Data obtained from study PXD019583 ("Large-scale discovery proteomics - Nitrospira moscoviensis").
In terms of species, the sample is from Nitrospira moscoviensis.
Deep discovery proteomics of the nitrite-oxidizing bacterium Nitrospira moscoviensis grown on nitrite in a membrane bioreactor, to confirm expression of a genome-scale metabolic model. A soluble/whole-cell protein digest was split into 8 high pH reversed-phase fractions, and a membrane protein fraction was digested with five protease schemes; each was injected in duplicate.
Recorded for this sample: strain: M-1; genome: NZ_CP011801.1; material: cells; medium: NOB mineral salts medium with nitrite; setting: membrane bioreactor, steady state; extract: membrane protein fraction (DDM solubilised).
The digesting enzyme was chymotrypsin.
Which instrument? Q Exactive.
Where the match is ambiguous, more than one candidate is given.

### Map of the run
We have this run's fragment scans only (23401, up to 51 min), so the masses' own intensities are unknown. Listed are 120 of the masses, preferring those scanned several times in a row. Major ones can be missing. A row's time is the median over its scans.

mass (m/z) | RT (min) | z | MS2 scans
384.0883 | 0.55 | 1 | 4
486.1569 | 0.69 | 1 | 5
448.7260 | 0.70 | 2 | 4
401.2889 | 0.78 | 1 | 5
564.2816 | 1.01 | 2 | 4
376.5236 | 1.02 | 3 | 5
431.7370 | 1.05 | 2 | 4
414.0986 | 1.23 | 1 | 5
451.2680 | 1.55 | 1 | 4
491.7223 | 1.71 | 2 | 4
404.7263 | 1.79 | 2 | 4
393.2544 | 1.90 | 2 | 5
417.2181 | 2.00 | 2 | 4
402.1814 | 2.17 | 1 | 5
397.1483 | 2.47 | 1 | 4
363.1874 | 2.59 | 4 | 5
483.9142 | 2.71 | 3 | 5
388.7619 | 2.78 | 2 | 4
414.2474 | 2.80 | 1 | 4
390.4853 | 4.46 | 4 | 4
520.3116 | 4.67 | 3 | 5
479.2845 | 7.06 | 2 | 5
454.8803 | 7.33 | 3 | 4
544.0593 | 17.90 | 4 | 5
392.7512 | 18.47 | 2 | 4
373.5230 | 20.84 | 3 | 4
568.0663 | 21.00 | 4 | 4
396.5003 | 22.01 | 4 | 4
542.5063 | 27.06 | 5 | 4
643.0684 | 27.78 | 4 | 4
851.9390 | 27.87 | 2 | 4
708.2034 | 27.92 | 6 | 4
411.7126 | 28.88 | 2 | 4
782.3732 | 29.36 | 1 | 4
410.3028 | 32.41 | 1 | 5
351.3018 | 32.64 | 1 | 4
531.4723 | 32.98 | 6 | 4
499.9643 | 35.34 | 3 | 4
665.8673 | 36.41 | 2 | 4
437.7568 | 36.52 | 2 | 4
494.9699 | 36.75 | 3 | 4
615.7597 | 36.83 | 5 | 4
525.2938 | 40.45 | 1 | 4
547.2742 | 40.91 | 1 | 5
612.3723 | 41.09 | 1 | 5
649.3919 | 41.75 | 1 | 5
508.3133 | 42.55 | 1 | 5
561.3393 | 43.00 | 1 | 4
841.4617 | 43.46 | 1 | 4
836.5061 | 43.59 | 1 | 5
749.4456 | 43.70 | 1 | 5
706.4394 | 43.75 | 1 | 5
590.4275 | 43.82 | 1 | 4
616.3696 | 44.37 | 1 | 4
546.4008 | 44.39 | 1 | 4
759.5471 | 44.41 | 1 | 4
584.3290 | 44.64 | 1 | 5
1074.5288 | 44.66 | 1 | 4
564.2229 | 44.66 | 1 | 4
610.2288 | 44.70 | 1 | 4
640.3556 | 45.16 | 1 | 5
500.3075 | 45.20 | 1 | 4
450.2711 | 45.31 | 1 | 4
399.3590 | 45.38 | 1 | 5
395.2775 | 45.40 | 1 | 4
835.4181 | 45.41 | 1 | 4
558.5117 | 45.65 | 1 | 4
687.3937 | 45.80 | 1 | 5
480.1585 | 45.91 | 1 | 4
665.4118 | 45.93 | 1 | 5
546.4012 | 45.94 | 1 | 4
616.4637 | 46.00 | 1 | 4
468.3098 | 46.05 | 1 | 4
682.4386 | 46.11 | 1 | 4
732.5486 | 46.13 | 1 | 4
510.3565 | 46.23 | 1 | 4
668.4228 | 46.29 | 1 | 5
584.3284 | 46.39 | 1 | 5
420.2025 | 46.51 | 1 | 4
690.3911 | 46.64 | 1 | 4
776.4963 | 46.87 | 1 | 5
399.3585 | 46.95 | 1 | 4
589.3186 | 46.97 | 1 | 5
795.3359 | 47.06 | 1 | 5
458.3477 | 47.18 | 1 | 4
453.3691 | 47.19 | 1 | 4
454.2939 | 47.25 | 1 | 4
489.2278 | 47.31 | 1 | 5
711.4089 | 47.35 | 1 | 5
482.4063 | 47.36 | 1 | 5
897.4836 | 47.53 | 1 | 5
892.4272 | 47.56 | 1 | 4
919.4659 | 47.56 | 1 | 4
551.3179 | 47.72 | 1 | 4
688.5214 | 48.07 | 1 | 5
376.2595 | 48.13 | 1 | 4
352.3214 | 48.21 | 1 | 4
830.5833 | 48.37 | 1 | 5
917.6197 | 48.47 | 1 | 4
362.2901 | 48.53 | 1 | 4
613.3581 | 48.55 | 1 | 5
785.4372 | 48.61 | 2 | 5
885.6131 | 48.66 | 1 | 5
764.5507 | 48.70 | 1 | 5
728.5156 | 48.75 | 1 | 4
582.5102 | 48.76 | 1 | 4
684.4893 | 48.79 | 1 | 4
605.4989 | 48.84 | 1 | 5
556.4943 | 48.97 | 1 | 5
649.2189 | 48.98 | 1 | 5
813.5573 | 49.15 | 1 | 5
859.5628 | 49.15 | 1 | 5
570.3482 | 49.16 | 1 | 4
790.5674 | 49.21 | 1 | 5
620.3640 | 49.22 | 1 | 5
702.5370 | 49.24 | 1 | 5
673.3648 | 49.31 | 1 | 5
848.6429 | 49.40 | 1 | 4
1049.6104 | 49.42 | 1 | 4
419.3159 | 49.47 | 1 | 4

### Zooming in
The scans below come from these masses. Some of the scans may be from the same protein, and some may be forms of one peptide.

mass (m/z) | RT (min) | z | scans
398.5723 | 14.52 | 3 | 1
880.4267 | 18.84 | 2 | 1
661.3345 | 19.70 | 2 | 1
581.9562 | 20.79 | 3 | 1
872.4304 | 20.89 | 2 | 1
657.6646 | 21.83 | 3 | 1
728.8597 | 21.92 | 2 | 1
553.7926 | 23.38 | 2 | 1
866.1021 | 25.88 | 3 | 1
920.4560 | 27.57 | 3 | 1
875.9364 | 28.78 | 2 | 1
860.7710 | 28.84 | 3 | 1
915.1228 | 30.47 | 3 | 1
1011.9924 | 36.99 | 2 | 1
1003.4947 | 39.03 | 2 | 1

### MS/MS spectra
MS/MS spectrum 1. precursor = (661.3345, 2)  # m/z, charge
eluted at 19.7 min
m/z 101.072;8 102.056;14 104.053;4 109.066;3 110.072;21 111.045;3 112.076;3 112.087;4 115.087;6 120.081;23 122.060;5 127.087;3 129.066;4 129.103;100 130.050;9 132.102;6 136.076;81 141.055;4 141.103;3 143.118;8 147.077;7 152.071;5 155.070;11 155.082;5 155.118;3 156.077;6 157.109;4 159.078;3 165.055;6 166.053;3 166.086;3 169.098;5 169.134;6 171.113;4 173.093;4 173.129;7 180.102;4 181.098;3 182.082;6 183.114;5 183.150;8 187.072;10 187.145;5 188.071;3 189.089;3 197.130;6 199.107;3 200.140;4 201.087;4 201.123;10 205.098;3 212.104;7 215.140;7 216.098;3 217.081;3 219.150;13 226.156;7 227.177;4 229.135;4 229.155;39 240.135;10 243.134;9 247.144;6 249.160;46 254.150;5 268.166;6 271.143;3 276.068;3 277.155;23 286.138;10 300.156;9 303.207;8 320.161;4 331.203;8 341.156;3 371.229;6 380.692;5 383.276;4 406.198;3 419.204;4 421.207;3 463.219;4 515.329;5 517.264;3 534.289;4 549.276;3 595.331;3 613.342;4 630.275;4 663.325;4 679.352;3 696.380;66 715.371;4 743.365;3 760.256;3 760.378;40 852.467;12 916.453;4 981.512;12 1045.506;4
Peak annotations: 166.053 [y1+ +M(+15.99)], 549.276 [y4+ +VQR], 663.325 [y5+ +N], 760.378 [y6+ +P], 380.692 [y6++], 1045.506 [y9+ +EGV], 277.155 [b2+ +YL], 406.198 [b3+ +E], 463.219 [b4+ +G], 696.380 [y6-CH4SO+], 852.467 [y8-CH4SO+], 981.512 [y9-CH4SO+], 249.160 [a2+], 254.150 [internal GVP], 286.138 [internal EGV], 300.156 [internal LEG], 595.331 [internal PNVQR], 101.072 [Q immonium], 102.056 [E immonium], 104.053 [M immonium], 112.087 [R-NH3 immonium], 136.076 [Y immonium]
Matches:
1. YLEGVPNVQRM(+15.99) (possible, 60%)
2. anything else (possible, 40%)
From: Bacterioferritin (bfrB, A0A0K2G8K8), if the peptide is right

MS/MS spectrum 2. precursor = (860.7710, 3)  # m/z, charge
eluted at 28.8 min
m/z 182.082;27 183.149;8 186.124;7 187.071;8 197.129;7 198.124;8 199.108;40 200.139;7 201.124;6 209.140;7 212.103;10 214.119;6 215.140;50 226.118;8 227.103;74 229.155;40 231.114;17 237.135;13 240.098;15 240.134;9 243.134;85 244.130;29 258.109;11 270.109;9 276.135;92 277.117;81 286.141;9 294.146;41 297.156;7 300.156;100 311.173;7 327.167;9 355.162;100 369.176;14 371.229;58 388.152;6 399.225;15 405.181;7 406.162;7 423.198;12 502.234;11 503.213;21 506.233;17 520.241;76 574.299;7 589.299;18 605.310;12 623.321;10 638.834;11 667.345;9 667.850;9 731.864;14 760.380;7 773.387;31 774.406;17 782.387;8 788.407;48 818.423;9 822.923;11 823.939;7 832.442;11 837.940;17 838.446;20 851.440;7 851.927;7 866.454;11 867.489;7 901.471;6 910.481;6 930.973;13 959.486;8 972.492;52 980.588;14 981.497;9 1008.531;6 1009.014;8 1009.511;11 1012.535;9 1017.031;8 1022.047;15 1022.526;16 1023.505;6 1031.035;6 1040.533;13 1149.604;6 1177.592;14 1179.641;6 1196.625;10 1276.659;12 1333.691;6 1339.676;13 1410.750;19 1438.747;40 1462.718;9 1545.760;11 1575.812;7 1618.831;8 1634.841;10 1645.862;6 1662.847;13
Peak annotations: 294.146 [y2+ +QF], 520.241 [y4+ +PE], 243.134 [b2+ +LE], 300.156 [b3+ +G], 399.225 [b4+ +V], 1339.676 [b12+], 1438.747 [b13+ +V], 1575.812 [b14+ +H], 788.407 [b14++], 837.940 [b15++ +V], 866.454 [b16++ +G], 930.973 [b17++ +E], 981.497 [b18++ +T], 1031.035 [b19++ +V], 276.135 [y2-H2O+], 277.117 [y2-NH3+], 405.181 [y3-H2O+], 406.162 [y3-NH3+], 502.234 [y4-H2O+], 503.213 [y4-NH3+], 972.492 [b18-H2O++], 1022.526 [b19-NH3++], 215.140 [a2+], 371.229 [a4+], 1410.750 [a13+], 286.141 [internal EGV], 311.173 [internal VPN], 355.162 [internal PEQ], 423.198 [internal HVGE], 838.446 [b15++ isotope]
Matches:
1. LEGVPNVQRMNTVHVGETVPEQF (confident, 99%)
From: Bacterioferritin (bfrB, A0A0K2G8K8)

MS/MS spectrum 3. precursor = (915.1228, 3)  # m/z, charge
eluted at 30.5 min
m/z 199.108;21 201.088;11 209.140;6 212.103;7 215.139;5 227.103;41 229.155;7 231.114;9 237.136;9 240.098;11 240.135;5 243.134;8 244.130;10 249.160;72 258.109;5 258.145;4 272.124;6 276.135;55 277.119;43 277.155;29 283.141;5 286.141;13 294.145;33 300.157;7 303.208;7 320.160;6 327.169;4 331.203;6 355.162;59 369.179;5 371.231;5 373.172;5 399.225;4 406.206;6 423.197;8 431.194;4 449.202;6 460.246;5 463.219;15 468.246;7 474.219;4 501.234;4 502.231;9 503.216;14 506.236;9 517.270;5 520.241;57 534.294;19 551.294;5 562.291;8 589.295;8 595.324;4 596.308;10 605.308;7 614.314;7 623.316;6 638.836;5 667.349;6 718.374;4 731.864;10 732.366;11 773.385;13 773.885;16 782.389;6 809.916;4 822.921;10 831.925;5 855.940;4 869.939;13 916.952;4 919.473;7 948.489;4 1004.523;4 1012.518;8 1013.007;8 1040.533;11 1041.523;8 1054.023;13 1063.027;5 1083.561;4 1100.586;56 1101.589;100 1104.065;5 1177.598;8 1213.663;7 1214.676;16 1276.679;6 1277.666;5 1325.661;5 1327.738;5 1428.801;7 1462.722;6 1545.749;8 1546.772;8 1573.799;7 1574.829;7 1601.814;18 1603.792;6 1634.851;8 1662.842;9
Against scan 2, this peptide measures about 163.06 Da heavier. Recurring here: that scan's y2+ and y4+. Moved by the same mass, divided by the ion's charge: that scan's b3+ to 463.219 (b4+ here), b4+ to 562.291 (b5+ here), b13+ to 1601.814 (b14+ here), b14++ to 869.939 (b15++ here), b15++ to 919.473 (b16++ here).
Peak annotations: 294.145 [y2+ +QF], 520.241 [y4+ +PE], 277.155 [b2+ +YL], 463.219 [b4+ +EG], 562.291 [b5+ +V], 773.385 [b7+ +PN], 1601.814 [b14+], 869.939 [b15++ +H], 919.473 [b16++ +V], 1063.027 [b19++ +GET], 276.135 [y2-H2O+], 277.119 [y2-NH3+], 502.231 [y4-H2O+], 503.216 [y4-NH3+], 1054.023 [b19-H2O++], 249.160 [a2+], 534.294 [a5+], 286.141 [internal EGV], 300.157 [internal LEG], 355.162 [internal PEQ], 399.225 [internal LEGV], 423.197 [internal HVGE]
Matches:
1. YLEGVPNVQRMNTVHVGETVPEQF (probable, 90%)
From: Bacterioferritin (bfrB, A0A0K2G8K8)
Probably co-isolated: AEAQTLIPGGVNSPVRAF [z=2] - 201.088 [b2+], 272.124 [b3+], 501.234 [b5+], 614.314 [b6+], 1100.586 [y11+]

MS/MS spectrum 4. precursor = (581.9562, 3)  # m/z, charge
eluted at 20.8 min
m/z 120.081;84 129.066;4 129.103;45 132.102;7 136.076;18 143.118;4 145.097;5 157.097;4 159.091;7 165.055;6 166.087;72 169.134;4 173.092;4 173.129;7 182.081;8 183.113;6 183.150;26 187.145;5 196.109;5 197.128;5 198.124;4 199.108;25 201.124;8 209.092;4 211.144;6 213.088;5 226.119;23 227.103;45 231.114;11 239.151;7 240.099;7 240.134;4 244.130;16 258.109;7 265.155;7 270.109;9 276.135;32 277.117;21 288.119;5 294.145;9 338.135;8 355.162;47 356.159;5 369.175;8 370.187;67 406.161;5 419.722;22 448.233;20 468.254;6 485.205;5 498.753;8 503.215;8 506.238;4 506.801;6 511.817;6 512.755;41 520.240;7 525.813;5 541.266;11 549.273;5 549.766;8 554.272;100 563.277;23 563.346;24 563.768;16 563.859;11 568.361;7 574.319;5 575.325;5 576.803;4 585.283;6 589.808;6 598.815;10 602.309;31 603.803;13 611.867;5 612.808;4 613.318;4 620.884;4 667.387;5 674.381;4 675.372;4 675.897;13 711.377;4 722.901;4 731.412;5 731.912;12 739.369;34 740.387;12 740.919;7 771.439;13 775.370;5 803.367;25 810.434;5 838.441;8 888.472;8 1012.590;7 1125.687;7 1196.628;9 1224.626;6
Against scan 2, this peptide measures about 836.44 Da lighter. Shared peaks include that scan's y2+ and y4+. Moved by the same mass, divided by the ion's charge: scan 2's b13+ to 602.309 (b5+ here), b14+ to 739.369 (b6+ here), b14++ to 370.187 (b6++ here), b15++ to 419.722 (b7++ here), b16++ to 448.233 (b8++ here).
Peak annotations: 166.087 [y1+ +F], 294.145 [y2+ +Q], 520.240 [y4+ +PE], 602.309 [b5+], 739.369 [b6+ +H], 370.187 [b6++], 838.441 [b7+ +V], 419.722 [b7++], 448.233 [b8++ +G], 512.755 [b9++ +E], 563.277 [b10++ +T], 1224.626 [b11+ +V], 612.808 [b11++], 276.135 [y2-H2O+], 277.117 [y2-NH3+], 406.161 [y3-NH3+], 503.215 [y4-NH3+], 585.283 [b5-NH3+], 554.272 [b10-H2O++], 603.803 [b11-H2O++], 711.377 [a6+], 1196.628 [a11+], 129.103 [internal VG-CO], 157.097 [internal VG], 169.134 [internal VP-CO], 173.129 [internal TV-CO], 183.113 [internal TV-H2O], 197.128 [internal VP], 199.108 [internal PE-CO], 201.124 [internal TV], 209.092 [internal PE-H2O], 227.103 [internal PE], 240.099 [internal EQ-H2O], 258.109 [internal EQ], 270.109 [internal GET-H2O], 288.119 [internal GET], 355.162 [internal PEQ], 120.081 [F immonium]
Matches:
1. RMNTVHVGETVPEQF (confident, 99%)
From: Bacterioferritin (bfrB, A0A0K2G8K8)

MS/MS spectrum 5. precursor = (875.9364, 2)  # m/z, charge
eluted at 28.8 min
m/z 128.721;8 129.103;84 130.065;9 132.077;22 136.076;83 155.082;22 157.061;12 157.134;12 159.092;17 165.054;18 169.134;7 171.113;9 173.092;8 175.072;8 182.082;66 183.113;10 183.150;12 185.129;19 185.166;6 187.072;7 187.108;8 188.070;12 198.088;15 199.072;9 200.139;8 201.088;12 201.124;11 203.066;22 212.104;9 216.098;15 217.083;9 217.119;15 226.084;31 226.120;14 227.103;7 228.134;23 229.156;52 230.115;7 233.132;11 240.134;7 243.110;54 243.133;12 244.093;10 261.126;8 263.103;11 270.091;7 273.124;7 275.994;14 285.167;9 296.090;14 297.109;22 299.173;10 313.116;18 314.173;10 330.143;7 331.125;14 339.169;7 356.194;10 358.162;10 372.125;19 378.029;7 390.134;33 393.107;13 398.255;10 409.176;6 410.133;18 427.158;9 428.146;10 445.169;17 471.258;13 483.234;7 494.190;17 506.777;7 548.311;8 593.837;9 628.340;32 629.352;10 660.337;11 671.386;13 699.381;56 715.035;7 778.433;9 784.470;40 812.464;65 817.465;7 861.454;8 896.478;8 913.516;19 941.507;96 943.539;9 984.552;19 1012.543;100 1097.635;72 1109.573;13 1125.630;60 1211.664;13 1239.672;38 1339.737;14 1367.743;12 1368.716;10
Peak annotations: 182.082 [y1+ +Y], 297.109 [y2+ +D], 285.167 [b2+ +RQ], 398.255 [b3+ +L], 628.340 [b5+ +TE], 699.381 [b6+ +A], 812.464 [b7+ +I], 941.507 [b8+ +E], 471.258 [b8++], 1012.543 [b9+ +A], 506.777 [b9++], 1125.630 [b10+ +L], 1239.672 [b11+ +N], 1367.743 [b12+ +Q], 494.190 [y4-H2O+], 671.386 [a6+], 784.470 [a7+], 913.516 [a8+], 984.552 [a9+], 1097.635 [a10+], 1339.737 [a12+], 299.173 [internal ALN], 313.116 [internal QSD-H2O], 314.173 [internal EAI], 330.143 [internal NQS], 331.125 [internal QSD], 356.194 [internal LNQ], 445.169 [internal NQSD], 136.076 [Y immonium]
Matches:
1. RQLTEAIEALNQSDY (confident, 99%)
From: NAD-dependent aldehyde dehydrogenase (NITMOv2_4299, A0A0K2GIB6)

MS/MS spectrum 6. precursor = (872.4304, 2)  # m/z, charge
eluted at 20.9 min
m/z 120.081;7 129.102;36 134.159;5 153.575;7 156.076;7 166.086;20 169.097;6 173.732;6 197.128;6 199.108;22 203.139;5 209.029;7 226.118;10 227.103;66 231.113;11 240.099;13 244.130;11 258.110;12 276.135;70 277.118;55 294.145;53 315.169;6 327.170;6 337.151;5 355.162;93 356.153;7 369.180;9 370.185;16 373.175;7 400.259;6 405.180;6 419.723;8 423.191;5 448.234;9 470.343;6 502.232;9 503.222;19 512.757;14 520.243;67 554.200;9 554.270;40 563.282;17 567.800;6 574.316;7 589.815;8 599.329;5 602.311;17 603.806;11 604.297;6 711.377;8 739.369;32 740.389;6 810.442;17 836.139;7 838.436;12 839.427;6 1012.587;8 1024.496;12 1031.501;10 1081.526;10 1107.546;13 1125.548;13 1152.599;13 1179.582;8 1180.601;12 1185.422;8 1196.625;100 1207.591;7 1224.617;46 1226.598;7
Same neutral mass as scan 4, in a different charge state and at about the same time. The peaks in common include scan 4's b7++, b8++, b9++, b10++, b11+, y1+, y2+ and y4+.
Peak annotations: 166.086 [y1+ +F], 294.145 [y2+ +Q], 423.191 [y3+ +E], 520.243 [y4+ +P], 602.311 [b5+], 739.369 [b6+ +H], 838.436 [b7+ +V], 419.723 [b7++], 448.234 [b8++ +G], 1024.496 [b9+ +E], 512.757 [b9++], 1125.548 [b10+ +T], 563.282 [b10++], 1224.617 [b11+ +V], 276.135 [y2-H2O+], 277.118 [y2-NH3+], 405.180 [y3-H2O+], 502.232 [y4-H2O+], 503.222 [y4-NH3+], 1107.546 [b10-H2O+], 554.270 [b10-H2O++], 1207.591 [b11-NH3+], 603.806 [b11-H2O++], 604.297 [b11-NH3++], 574.316 [a5+], 711.377 [a6+], 810.442 [a7+], 1196.625 [a11+], 197.128 [internal VP], 199.108 [internal PE-CO], 227.103 [internal PE], 240.099 [internal EQ-H2O], 258.110 [internal EQ], 315.169 [internal NTV], 337.151 [internal PEQ-H2O], 355.162 [internal PEQ], 120.081 [F immonium]
Matches:
1. RMNTVHVGETVPEQF (confident, 99%)
From: Bacterioferritin (bfrB, A0A0K2G8K8)

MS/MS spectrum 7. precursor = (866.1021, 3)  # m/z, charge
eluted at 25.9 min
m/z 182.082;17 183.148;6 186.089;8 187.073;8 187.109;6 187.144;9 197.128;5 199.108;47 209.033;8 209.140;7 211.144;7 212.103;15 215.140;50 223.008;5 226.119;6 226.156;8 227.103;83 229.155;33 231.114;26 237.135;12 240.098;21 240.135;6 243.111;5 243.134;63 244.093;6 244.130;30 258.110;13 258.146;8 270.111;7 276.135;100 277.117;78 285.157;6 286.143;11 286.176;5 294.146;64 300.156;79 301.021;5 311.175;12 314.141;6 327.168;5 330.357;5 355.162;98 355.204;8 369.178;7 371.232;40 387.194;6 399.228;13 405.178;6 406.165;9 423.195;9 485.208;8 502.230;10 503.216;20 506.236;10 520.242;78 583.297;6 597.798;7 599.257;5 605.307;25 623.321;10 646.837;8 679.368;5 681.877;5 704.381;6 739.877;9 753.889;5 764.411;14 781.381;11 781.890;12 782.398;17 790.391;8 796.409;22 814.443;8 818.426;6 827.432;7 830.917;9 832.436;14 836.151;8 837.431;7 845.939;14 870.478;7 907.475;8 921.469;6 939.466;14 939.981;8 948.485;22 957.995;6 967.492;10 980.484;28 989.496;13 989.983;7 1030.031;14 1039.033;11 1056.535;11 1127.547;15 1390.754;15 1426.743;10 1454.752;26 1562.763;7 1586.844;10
Compared with scan 2, this peptide measures about 15.99 Da heavier. The peaks in common include scan 2's b2+, b3+, b4+, y2+ and y4+. Shifted by that mass, divided by the ion's charge: that scan's b13+ to 1454.752, b14++ to 796.409, b15++ to 845.939, b18++ to 989.496, b19++ to 1039.033.
Peak annotations: 294.146 [y2+ +QF], 423.195 [y3+ +E], 520.242 [y4+ +P], 243.134 [b2+ +LE], 300.156 [b3+ +G], 399.228 [b4+ +V], 1454.752 [b13+], 796.409 [b14++ +H], 845.939 [b15++ +V], 989.496 [b18++ +GET], 1039.033 [b19++ +V], 276.135 [y2-H2O+], 277.117 [y2-NH3+], 405.178 [y3-H2O+], 406.165 [y3-NH3+], 502.230 [y4-H2O+], 503.216 [y4-NH3+], 1390.754 [b13-CH4SO+], 980.484 [b18-H2O++], 1030.031 [b19-H2O++], 215.140 [a2+], 371.232 [a4+], 1426.743 [a13+], 286.143 [internal EGV], 355.162 [internal PEQ]
Matches:
1. LEGVPNVQRM(+15.99)NTVHVGETVPEQF (confident, 99%)
From: Bacterioferritin (bfrB, A0A0K2G8K8)

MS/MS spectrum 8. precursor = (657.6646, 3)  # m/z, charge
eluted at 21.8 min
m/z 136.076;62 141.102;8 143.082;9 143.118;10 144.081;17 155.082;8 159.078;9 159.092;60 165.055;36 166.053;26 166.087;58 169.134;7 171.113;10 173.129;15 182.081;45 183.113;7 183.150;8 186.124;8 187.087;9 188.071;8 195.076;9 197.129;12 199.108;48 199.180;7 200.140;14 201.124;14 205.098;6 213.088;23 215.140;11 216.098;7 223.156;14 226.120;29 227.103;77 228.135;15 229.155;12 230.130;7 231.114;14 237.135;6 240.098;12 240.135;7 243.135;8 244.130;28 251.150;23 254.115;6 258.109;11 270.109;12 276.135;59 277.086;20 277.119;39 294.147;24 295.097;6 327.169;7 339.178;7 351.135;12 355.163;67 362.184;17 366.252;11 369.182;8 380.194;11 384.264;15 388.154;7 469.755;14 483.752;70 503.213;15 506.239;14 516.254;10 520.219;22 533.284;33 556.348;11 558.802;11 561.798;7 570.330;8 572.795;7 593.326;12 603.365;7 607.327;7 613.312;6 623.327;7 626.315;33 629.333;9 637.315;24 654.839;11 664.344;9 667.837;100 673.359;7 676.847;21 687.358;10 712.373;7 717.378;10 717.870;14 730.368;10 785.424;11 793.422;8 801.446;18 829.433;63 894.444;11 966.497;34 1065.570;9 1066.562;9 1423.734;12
Compared with scan 4, this peptide measures about 227.13 Da heavier. Shared peaks include that scan's y1+ and y2+. Shifted by that mass, divided by the ion's charge: scan 4's b5+ to 829.433 (b7+ here), b6+ to 966.497 (b8+ here), b6++ to 483.752 (b8++ here), b7+ to 1065.570 (b9+ here), b7++ to 533.284 (b9++ here).
Peak annotations: 166.087 [y1+ +F], 294.147 [y2+ +Q], 228.135 [b2+ +VQ], 730.368 [b6+], 829.433 [b7+ +V], 966.497 [b8+ +H], 483.752 [b8++], 1065.570 [b9+ +V], 533.284 [b9++], 561.798 [b10++ +G], 626.315 [b11++ +E], 676.847 [b12++ +T], 276.135 [y2-H2O+], 277.119 [y2-NH3+], 503.213 [y4-NH3+], 667.837 [b12-H2O++], 717.378 [b13-H2O++], 717.870 [b13-NH3++], 894.444 [b16-H2O++], 200.140 [a2+], 801.446 [a7+], 355.163 [internal PEQ]
Matches:
1. VQRMNTVHVGETVPEQF (confident, 99%)
From: Bacterioferritin (bfrB, A0A0K2G8K8)

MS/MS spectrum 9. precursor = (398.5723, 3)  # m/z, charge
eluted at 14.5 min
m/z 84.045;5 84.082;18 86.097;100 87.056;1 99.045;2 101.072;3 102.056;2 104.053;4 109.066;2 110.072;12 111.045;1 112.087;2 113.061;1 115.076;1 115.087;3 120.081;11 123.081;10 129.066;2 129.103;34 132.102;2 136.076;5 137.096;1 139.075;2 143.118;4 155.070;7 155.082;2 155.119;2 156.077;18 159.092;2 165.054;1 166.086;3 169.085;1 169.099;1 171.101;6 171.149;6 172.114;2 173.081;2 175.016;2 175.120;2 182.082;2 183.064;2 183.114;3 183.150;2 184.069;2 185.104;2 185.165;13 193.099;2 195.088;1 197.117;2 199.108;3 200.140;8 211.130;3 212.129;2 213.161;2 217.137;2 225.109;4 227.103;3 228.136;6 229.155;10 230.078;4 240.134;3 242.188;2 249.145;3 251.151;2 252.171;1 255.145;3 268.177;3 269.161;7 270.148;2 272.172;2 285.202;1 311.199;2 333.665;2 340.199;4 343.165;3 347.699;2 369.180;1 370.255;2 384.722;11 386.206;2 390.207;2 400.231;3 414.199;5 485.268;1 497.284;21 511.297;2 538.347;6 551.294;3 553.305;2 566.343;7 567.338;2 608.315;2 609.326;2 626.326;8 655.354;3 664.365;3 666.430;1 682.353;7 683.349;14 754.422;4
Peak annotations: 175.120 [y1+ +R], 272.172 [y2+ +P], 400.231 [y4+ +GA], 497.284 [y5+ +P], 249.145 [y5++], 626.326 [y6+ +E], 754.422 [y7+ +K], 213.161 [b2+ +VL], 255.145 [y2-NH3+], 608.315 [y6-H2O+], 185.165 [a2+], 84.045 [E-H2O immonium], 84.082 [K-NH3 immonium], 86.097 [L/I immonium], 87.056 [N immonium], 102.056 [E immonium], 112.087 [R-NH3 immonium]
Matches:
1. VLNLKEPGAPR (confident, 98%)
From: NAD-dependent aldehyde dehydrogenase (NITMOv2_4299, A0A0K2GIB6)

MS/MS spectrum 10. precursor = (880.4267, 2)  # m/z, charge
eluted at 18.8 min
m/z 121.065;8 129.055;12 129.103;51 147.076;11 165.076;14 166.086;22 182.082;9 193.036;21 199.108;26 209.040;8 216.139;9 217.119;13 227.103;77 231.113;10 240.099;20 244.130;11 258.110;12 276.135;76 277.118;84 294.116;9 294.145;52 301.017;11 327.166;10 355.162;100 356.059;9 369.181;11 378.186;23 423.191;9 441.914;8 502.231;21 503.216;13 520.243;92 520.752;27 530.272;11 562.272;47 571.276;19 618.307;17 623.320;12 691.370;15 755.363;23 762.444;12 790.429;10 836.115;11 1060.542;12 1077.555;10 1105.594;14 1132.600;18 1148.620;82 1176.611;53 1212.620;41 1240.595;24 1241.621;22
Against scan 4, this peptide measures about 15.99 Da heavier. Recurring here: scan 4's y1+, y2+ and y4+. Shifted by that mass, divided by the ion's charge: that scan's b5+ to 618.307, b6+ to 755.363, b9++ to 520.752, b10++ to 571.276.
Peak annotations: 166.086 [y1+ +F], 294.145 [y2+ +Q], 423.191 [y3+ +E], 520.243 [y4+ +P], 1241.621 [y11+], 618.307 [b5+], 755.363 [b6+ +H], 520.752 [b9++ +VGE], 571.276 [b10++ +T], 276.135 [y2-H2O+], 277.118 [y2-NH3+], 502.231 [y4-H2O+], 503.216 [y4-NH3+], 691.370 [b6-CH4SO+], 790.429 [b7-CH4SO+], 562.272 [b10-H2O++], 1176.611 [b11-CH4SO+], 355.162 [internal PEQ]
Matches:
1. RM(+15.99)NTVHVGETVPEQF (confident, 99%)
From: Bacterioferritin (bfrB, A0A0K2G8K8)

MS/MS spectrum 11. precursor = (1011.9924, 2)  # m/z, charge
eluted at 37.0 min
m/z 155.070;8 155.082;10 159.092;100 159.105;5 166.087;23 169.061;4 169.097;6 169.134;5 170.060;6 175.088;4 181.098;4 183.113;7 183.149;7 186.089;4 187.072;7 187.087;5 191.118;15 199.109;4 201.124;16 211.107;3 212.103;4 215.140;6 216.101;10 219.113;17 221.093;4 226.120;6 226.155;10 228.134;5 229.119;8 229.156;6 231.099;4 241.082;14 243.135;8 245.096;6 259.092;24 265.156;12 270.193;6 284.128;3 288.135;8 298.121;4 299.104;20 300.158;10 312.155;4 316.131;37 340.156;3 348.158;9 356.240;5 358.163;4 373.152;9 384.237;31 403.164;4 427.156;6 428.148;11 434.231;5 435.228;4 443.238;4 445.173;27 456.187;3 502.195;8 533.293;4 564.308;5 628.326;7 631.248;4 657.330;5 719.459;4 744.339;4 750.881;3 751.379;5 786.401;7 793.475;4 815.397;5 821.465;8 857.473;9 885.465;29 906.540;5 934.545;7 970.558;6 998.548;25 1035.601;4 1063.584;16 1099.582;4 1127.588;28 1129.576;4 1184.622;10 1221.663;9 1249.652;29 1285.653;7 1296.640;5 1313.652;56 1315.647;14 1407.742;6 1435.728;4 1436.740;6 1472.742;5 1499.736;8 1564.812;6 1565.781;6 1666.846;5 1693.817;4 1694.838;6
Peak annotations: 166.087 [y1+ +F], 265.156 [y2+ +V], 270.193 [b2+ +RL], 384.237 [b3+ +N], 628.326 [b5+ +PM(+15.99)], 786.401 [b7+ +GT], 885.465 [b8+ +V], 443.238 [b8++], 998.548 [b9+ +L], 1127.588 [b10+ +E], 1184.622 [b11+ +G], 1313.652 [b12+ +E], 657.330 [b12++], 1499.736 [b13+ +W], 821.465 [b8-CH4SO+], 434.231 [b8-H2O++], 934.545 [b9-CH4SO+], 1249.652 [b12-CH4SO+], 1296.640 [b12-NH3+], 1693.817 [b15-CH4SO+], 356.240 [a3+], 857.473 [a8+], 970.558 [a9+], 300.158 [internal LEG], 358.163 [internal EEV], 373.152 [internal GEW], 403.164 [internal PM(+15.99)GT], 445.173 [internal EWE], 502.195 [internal EGEW], 159.092 [W immonium]
Matches:
1. RLNPM(+15.99)GTVLEGEWEEVF selected as M+1 (confident, 99%)
From: Thiamine-binding protein domain-containing protein (NITMOv2_1746, A0A0K2GB19)

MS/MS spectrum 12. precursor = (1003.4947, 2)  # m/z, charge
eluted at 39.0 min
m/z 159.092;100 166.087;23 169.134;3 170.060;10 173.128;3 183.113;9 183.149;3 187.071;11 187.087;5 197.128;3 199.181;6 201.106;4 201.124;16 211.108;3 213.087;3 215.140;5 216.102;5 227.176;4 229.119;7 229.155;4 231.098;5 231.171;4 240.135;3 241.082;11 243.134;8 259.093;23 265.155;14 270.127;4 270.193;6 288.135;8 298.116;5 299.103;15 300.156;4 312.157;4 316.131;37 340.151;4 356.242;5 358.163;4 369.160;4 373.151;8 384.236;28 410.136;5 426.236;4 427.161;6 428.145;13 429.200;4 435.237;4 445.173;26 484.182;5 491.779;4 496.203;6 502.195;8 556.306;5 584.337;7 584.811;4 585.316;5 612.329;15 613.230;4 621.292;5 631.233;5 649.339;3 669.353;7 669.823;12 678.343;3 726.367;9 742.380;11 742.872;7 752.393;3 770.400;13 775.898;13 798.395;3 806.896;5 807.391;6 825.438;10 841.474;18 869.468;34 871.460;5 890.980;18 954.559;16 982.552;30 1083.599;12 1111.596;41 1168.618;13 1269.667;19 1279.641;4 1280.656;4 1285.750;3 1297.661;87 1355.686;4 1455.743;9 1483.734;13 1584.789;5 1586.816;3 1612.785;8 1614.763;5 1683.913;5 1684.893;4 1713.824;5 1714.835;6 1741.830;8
Peak annotations: 166.087 [y1+ +F], 265.155 [y2+ +V], 270.193 [b2+ +RL], 384.236 [b3+ +N], 612.329 [b5+ +PM], 669.353 [b6+ +G], 770.400 [b7+ +T], 869.468 [b8+ +V], 435.237 [b8++], 982.552 [b9+ +L], 491.779 [b9++], 1111.596 [b10+ +E], 556.306 [b10++], 1168.618 [b11+ +G], 584.811 [b11++], 1297.661 [b12+ +E], 649.339 [b12++], 1483.734 [b13+ +W], 742.380 [b13++], 1612.785 [b14+ +E], 806.896 [b14++], 1741.830 [b15+ +E], 752.393 [b7-H2O+], 426.236 [b8-H2O++], 1279.641 [b12-H2O+], 356.242 [a3+], 584.337 [a5+], 841.474 [a8+], 954.559 [a9+], 1083.599 [a10+], 1269.667 [a12+], 1455.743 [a13+], 1584.789 [a14+], 1713.824 [a15+], 173.128 [internal TV-CO], 183.113 [internal TV-H2O], 187.071 [internal EG], 201.124 [internal TV], 211.108 [internal EV-H2O], 215.140 [internal LE-CO], 229.119 [internal EV], 231.098 [internal EE-CO], 241.082 [internal EE-H2O], 243.134 [internal LE], 259.093 [internal EE], 288.135 [internal EW-CO], 300.156 [internal LEG], 316.131 [internal EW], 340.151 [internal EEV-H2O], 358.163 [internal EEV], 373.151 [internal GEW], 427.161 [internal EWE-H2O], 429.200 [internal LEGE], 445.173 [internal EWE], 502.195 [internal EGEW], 159.092 [W immonium], 585.316 [b11++ isotope], 807.391 [b14++ isotope], 1714.835 [a15+ isotope]
Matches:
1. RLNPMGTVLEGEWEEVF (confident, 99%)
From: Thiamine-binding protein domain-containing protein (NITMOv2_1746, A0A0K2GB19)

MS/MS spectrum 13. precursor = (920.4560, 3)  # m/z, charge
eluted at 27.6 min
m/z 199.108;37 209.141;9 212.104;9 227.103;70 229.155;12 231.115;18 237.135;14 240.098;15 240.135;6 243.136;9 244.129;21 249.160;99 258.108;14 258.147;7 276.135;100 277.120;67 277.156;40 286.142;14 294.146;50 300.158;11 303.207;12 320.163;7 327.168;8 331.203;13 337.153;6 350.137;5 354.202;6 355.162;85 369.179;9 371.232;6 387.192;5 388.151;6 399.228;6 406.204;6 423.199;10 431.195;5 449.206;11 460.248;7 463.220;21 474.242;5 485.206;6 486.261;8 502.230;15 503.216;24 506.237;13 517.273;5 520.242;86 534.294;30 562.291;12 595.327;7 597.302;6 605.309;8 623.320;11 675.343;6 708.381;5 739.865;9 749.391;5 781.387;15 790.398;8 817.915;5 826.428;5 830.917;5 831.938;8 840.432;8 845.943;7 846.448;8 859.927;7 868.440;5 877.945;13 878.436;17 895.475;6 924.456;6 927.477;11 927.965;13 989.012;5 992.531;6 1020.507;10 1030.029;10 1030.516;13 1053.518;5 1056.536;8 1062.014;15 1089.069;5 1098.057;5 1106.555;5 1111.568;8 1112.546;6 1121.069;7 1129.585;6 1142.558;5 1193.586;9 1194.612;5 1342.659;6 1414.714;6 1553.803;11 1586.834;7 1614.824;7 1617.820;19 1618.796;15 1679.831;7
Compared with scan 3, this peptide measures about 16.00 Da heavier. The peaks in common include that scan's b2+, b4+, b5+, y2+ and y4+. Moved by the same mass, divided by the ion's charge: scan 3's b14+ to 1617.820, b15++ to 877.945, b16++ to 927.477.
Peak annotations: 294.146 [y2+ +QF], 520.242 [y4+ +PE], 1142.558 [y10+], 1342.659 [y12+ +TV], 277.156 [b2+ +YL], 406.204 [b3+ +E], 463.220 [b4+ +G], 562.291 [b5+ +V], 1617.820 [b14+], 877.945 [b15++ +H], 927.477 [b16++ +V], 1020.507 [b18++ +GE], 276.135 [y2-H2O+], 277.120 [y2-NH3+], 502.230 [y4-H2O+], 503.216 [y4-NH3+], 1062.014 [b19-H2O++], 1111.568 [b20-H2O++], 249.160 [a2+], 534.294 [a5+], 286.142 [internal EGV], 300.158 [internal LEG], 337.153 [internal PEQ-H2O], 355.162 [internal PEQ], 387.192 [internal VGET], 399.228 [internal LEGV], 423.199 [internal HVGE]
Matches:
1. YLEGVPNVQRM(+15.99)NTVHVGETVPEQF (probable, 90%)
From: Bacterioferritin (bfrB, A0A0K2G8K8)

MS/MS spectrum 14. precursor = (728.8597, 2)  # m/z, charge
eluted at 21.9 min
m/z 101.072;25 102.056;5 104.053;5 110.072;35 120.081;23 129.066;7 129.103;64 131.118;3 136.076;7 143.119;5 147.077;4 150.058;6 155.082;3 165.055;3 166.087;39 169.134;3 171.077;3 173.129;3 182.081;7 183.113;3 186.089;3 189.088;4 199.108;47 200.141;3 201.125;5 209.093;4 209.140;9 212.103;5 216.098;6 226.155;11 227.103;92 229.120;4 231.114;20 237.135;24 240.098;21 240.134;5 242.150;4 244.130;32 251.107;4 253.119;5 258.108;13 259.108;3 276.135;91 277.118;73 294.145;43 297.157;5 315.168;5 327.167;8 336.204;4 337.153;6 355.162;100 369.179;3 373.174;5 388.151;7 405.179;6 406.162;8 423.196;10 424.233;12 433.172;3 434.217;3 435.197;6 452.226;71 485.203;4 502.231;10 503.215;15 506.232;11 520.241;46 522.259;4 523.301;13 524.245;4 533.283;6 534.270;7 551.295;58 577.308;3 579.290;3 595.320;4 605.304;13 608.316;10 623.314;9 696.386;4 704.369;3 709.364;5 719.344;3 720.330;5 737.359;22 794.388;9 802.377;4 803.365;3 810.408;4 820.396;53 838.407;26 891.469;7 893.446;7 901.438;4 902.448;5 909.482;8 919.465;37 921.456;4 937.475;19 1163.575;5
Against scan 6, this peptide measures about 287.14 Da lighter. Recurring here: scan 6's y1+, y2+ and y4+. Shifted by that mass, divided by the ion's charge: scan 6's b5+ to 315.168 (b3+ here), b6+ to 452.226 (b4+ here), b7+ to 551.295 (b5+ here), b9+ to 737.359 (b7+ here), b9++ to 369.179 (b7++ here).
Peak annotations: 166.087 [y1+ +F], 294.145 [y2+ +Q], 520.241 [y4+ +PE], 216.098 [b2+ +NT], 315.168 [b3+ +V], 452.226 [b4+ +H], 551.295 [b5+ +V], 608.316 [b6+ +G], 737.359 [b7+ +E], 369.179 [b7++], 838.407 [b8+ +T], 937.475 [b9+ +V], 1163.575 [b11+ +PE], 276.135 [y2-H2O+], 277.118 [y2-NH3+], 405.179 [y3-H2O+], 406.162 [y3-NH3+], 502.231 [y4-H2O+], 503.215 [y4-NH3+], 297.157 [b3-H2O+], 434.217 [b4-H2O+], 435.197 [b4-NH3+], 533.283 [b5-H2O+], 534.270 [b5-NH3+], 719.344 [b7-H2O+], 820.396 [b8-H2O+], 919.465 [b9-H2O+], 424.233 [a4+], 523.301 [a5+], 709.364 [a7+], 810.408 [a8+], 909.482 [a9+], 173.129 [internal TV-CO], 183.113 [internal TV-H2O], 199.108 [internal PE-CO], 201.125 [internal TV], 209.093 [internal PE-H2O], 209.140 [internal VH-CO], 227.103 [internal PE], 237.135 [internal VH], 240.098 [internal EQ-H2O], 258.108 [internal EQ], 336.204 [internal VHV], 337.153 [internal PEQ-H2O], 355.162 [internal PEQ], 101.072 [Q immonium], 102.056 [E immonium], 110.072 [H immonium], 120.081 [F immonium]
Matches:
1. NTVHVGETVPEQF (confident, 99%)
From: Bacterioferritin (bfrB, A0A0K2G8K8)

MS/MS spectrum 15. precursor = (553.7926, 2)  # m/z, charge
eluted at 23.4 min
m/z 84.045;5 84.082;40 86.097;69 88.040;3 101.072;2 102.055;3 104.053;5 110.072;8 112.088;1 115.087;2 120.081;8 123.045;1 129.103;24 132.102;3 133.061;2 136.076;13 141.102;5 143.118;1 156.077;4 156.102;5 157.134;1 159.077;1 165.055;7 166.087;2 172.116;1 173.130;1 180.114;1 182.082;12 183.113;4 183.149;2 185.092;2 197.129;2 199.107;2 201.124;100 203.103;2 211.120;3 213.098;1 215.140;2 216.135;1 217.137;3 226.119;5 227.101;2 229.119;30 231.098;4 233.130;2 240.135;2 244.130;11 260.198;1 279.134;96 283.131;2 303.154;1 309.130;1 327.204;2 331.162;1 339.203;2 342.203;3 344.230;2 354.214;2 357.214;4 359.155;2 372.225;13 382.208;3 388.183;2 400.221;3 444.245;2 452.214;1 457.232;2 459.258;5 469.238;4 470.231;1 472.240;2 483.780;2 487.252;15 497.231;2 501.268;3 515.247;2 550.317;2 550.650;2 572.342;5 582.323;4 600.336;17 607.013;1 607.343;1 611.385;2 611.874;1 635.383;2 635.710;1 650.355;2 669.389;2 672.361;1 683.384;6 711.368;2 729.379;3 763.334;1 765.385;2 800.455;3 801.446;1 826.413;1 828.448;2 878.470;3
Peak annotations: 182.082 [y1+ +Y], 279.134 [y2+ +P], 650.355 [y6+], 765.385 [y7+ +D], 878.470 [y8+ +I], 229.119 [b2+ +DI], 342.203 [b3+ +I], 457.232 [b4+ +D], 672.361 [b6+ +KS], 729.379 [b7+ +G], 828.448 [b8+ +V], 711.368 [b7-H2O+], 88.040 [a1+], 201.124 [a2+], 800.455 [a8+], 197.129 [internal VP], 216.135 [internal KS], 244.130 [internal DK], 331.162 [internal DKS], 357.214 [internal IDK], 372.225 [internal KSGV], 388.183 [internal DKSG], 444.245 [internal IDKS], 84.082 [K-NH3 immonium], 86.097 [L/I immonium], 136.076 [Y immonium]
Matches:
1. DIIDKSGVPY (confident, 99%)
From: Thiamine-binding protein domain-containing protein (NITMOv2_1746, A0A0K2GB19)

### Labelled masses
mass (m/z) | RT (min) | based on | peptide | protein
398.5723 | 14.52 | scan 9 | VLNLKEPGAPR | NAD-dependent aldehyde dehydrogenase (A0A0K2GIB6)
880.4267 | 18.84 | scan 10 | RM(+15.99)NTVHVGETVPEQF | bfrB
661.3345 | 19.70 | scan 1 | YLEGVPNVQRM(+15.99) (uncertain) | bfrB, if the peptide is right
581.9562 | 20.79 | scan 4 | RMNTVHVGETVPEQF | bfrB
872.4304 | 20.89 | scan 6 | RMNTVHVGETVPEQF | bfrB
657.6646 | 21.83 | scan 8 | VQRMNTVHVGETVPEQF | bfrB
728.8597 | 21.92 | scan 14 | NTVHVGETVPEQF | bfrB
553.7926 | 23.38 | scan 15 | DIIDKSGVPY | Thiamine-binding protein domain-containing protein (A0A0K2GB19)
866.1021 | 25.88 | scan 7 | LEGVPNVQRM(+15.99)NTVHVGETVPEQF | bfrB
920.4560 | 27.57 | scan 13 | YLEGVPNVQRM(+15.99)NTVHVGETVPEQF | bfrB
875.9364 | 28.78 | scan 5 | RQLTEAIEALNQSDY | NAD-dependent aldehyde dehydrogenase (A0A0K2GIB6)
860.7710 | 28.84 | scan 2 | LEGVPNVQRMNTVHVGETVPEQF | bfrB
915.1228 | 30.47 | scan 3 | YLEGVPNVQRMNTVHVGETVPEQF | bfrB
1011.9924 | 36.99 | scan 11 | RLNPM(+15.99)GTVLEGEWEEVF selected as M+1 | Thiamine-binding protein domain-containing protein (A0A0K2GB19)
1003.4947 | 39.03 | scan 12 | RLNPMGTVLEGEWEEVF | Thiamine-binding protein domain-containing protein (A0A0K2GB19)

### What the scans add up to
- Scans 2, 3, 4, 6, 7, 8, 10, 13 and 14: 5 peptides of Bacterioferritin (bfrB, A0A0K2G8K8). These scans cover residues 64-87 of its 158 residues. Scan 1 may belong here too.
- Scans 5 and 9: 2 peptides of NAD-dependent aldehyde dehydrogenase (NITMOv2_4299, A0A0K2GIB6). These scans cover residues 388-402 and 470-480 of its 480 residues.
- Scans 11, 12 and 15: 2 peptides of Thiamine-binding protein domain-containing protein (NITMOv2_1746, A0A0K2GB19). These scans cover residues 26-52 of its 102 residues.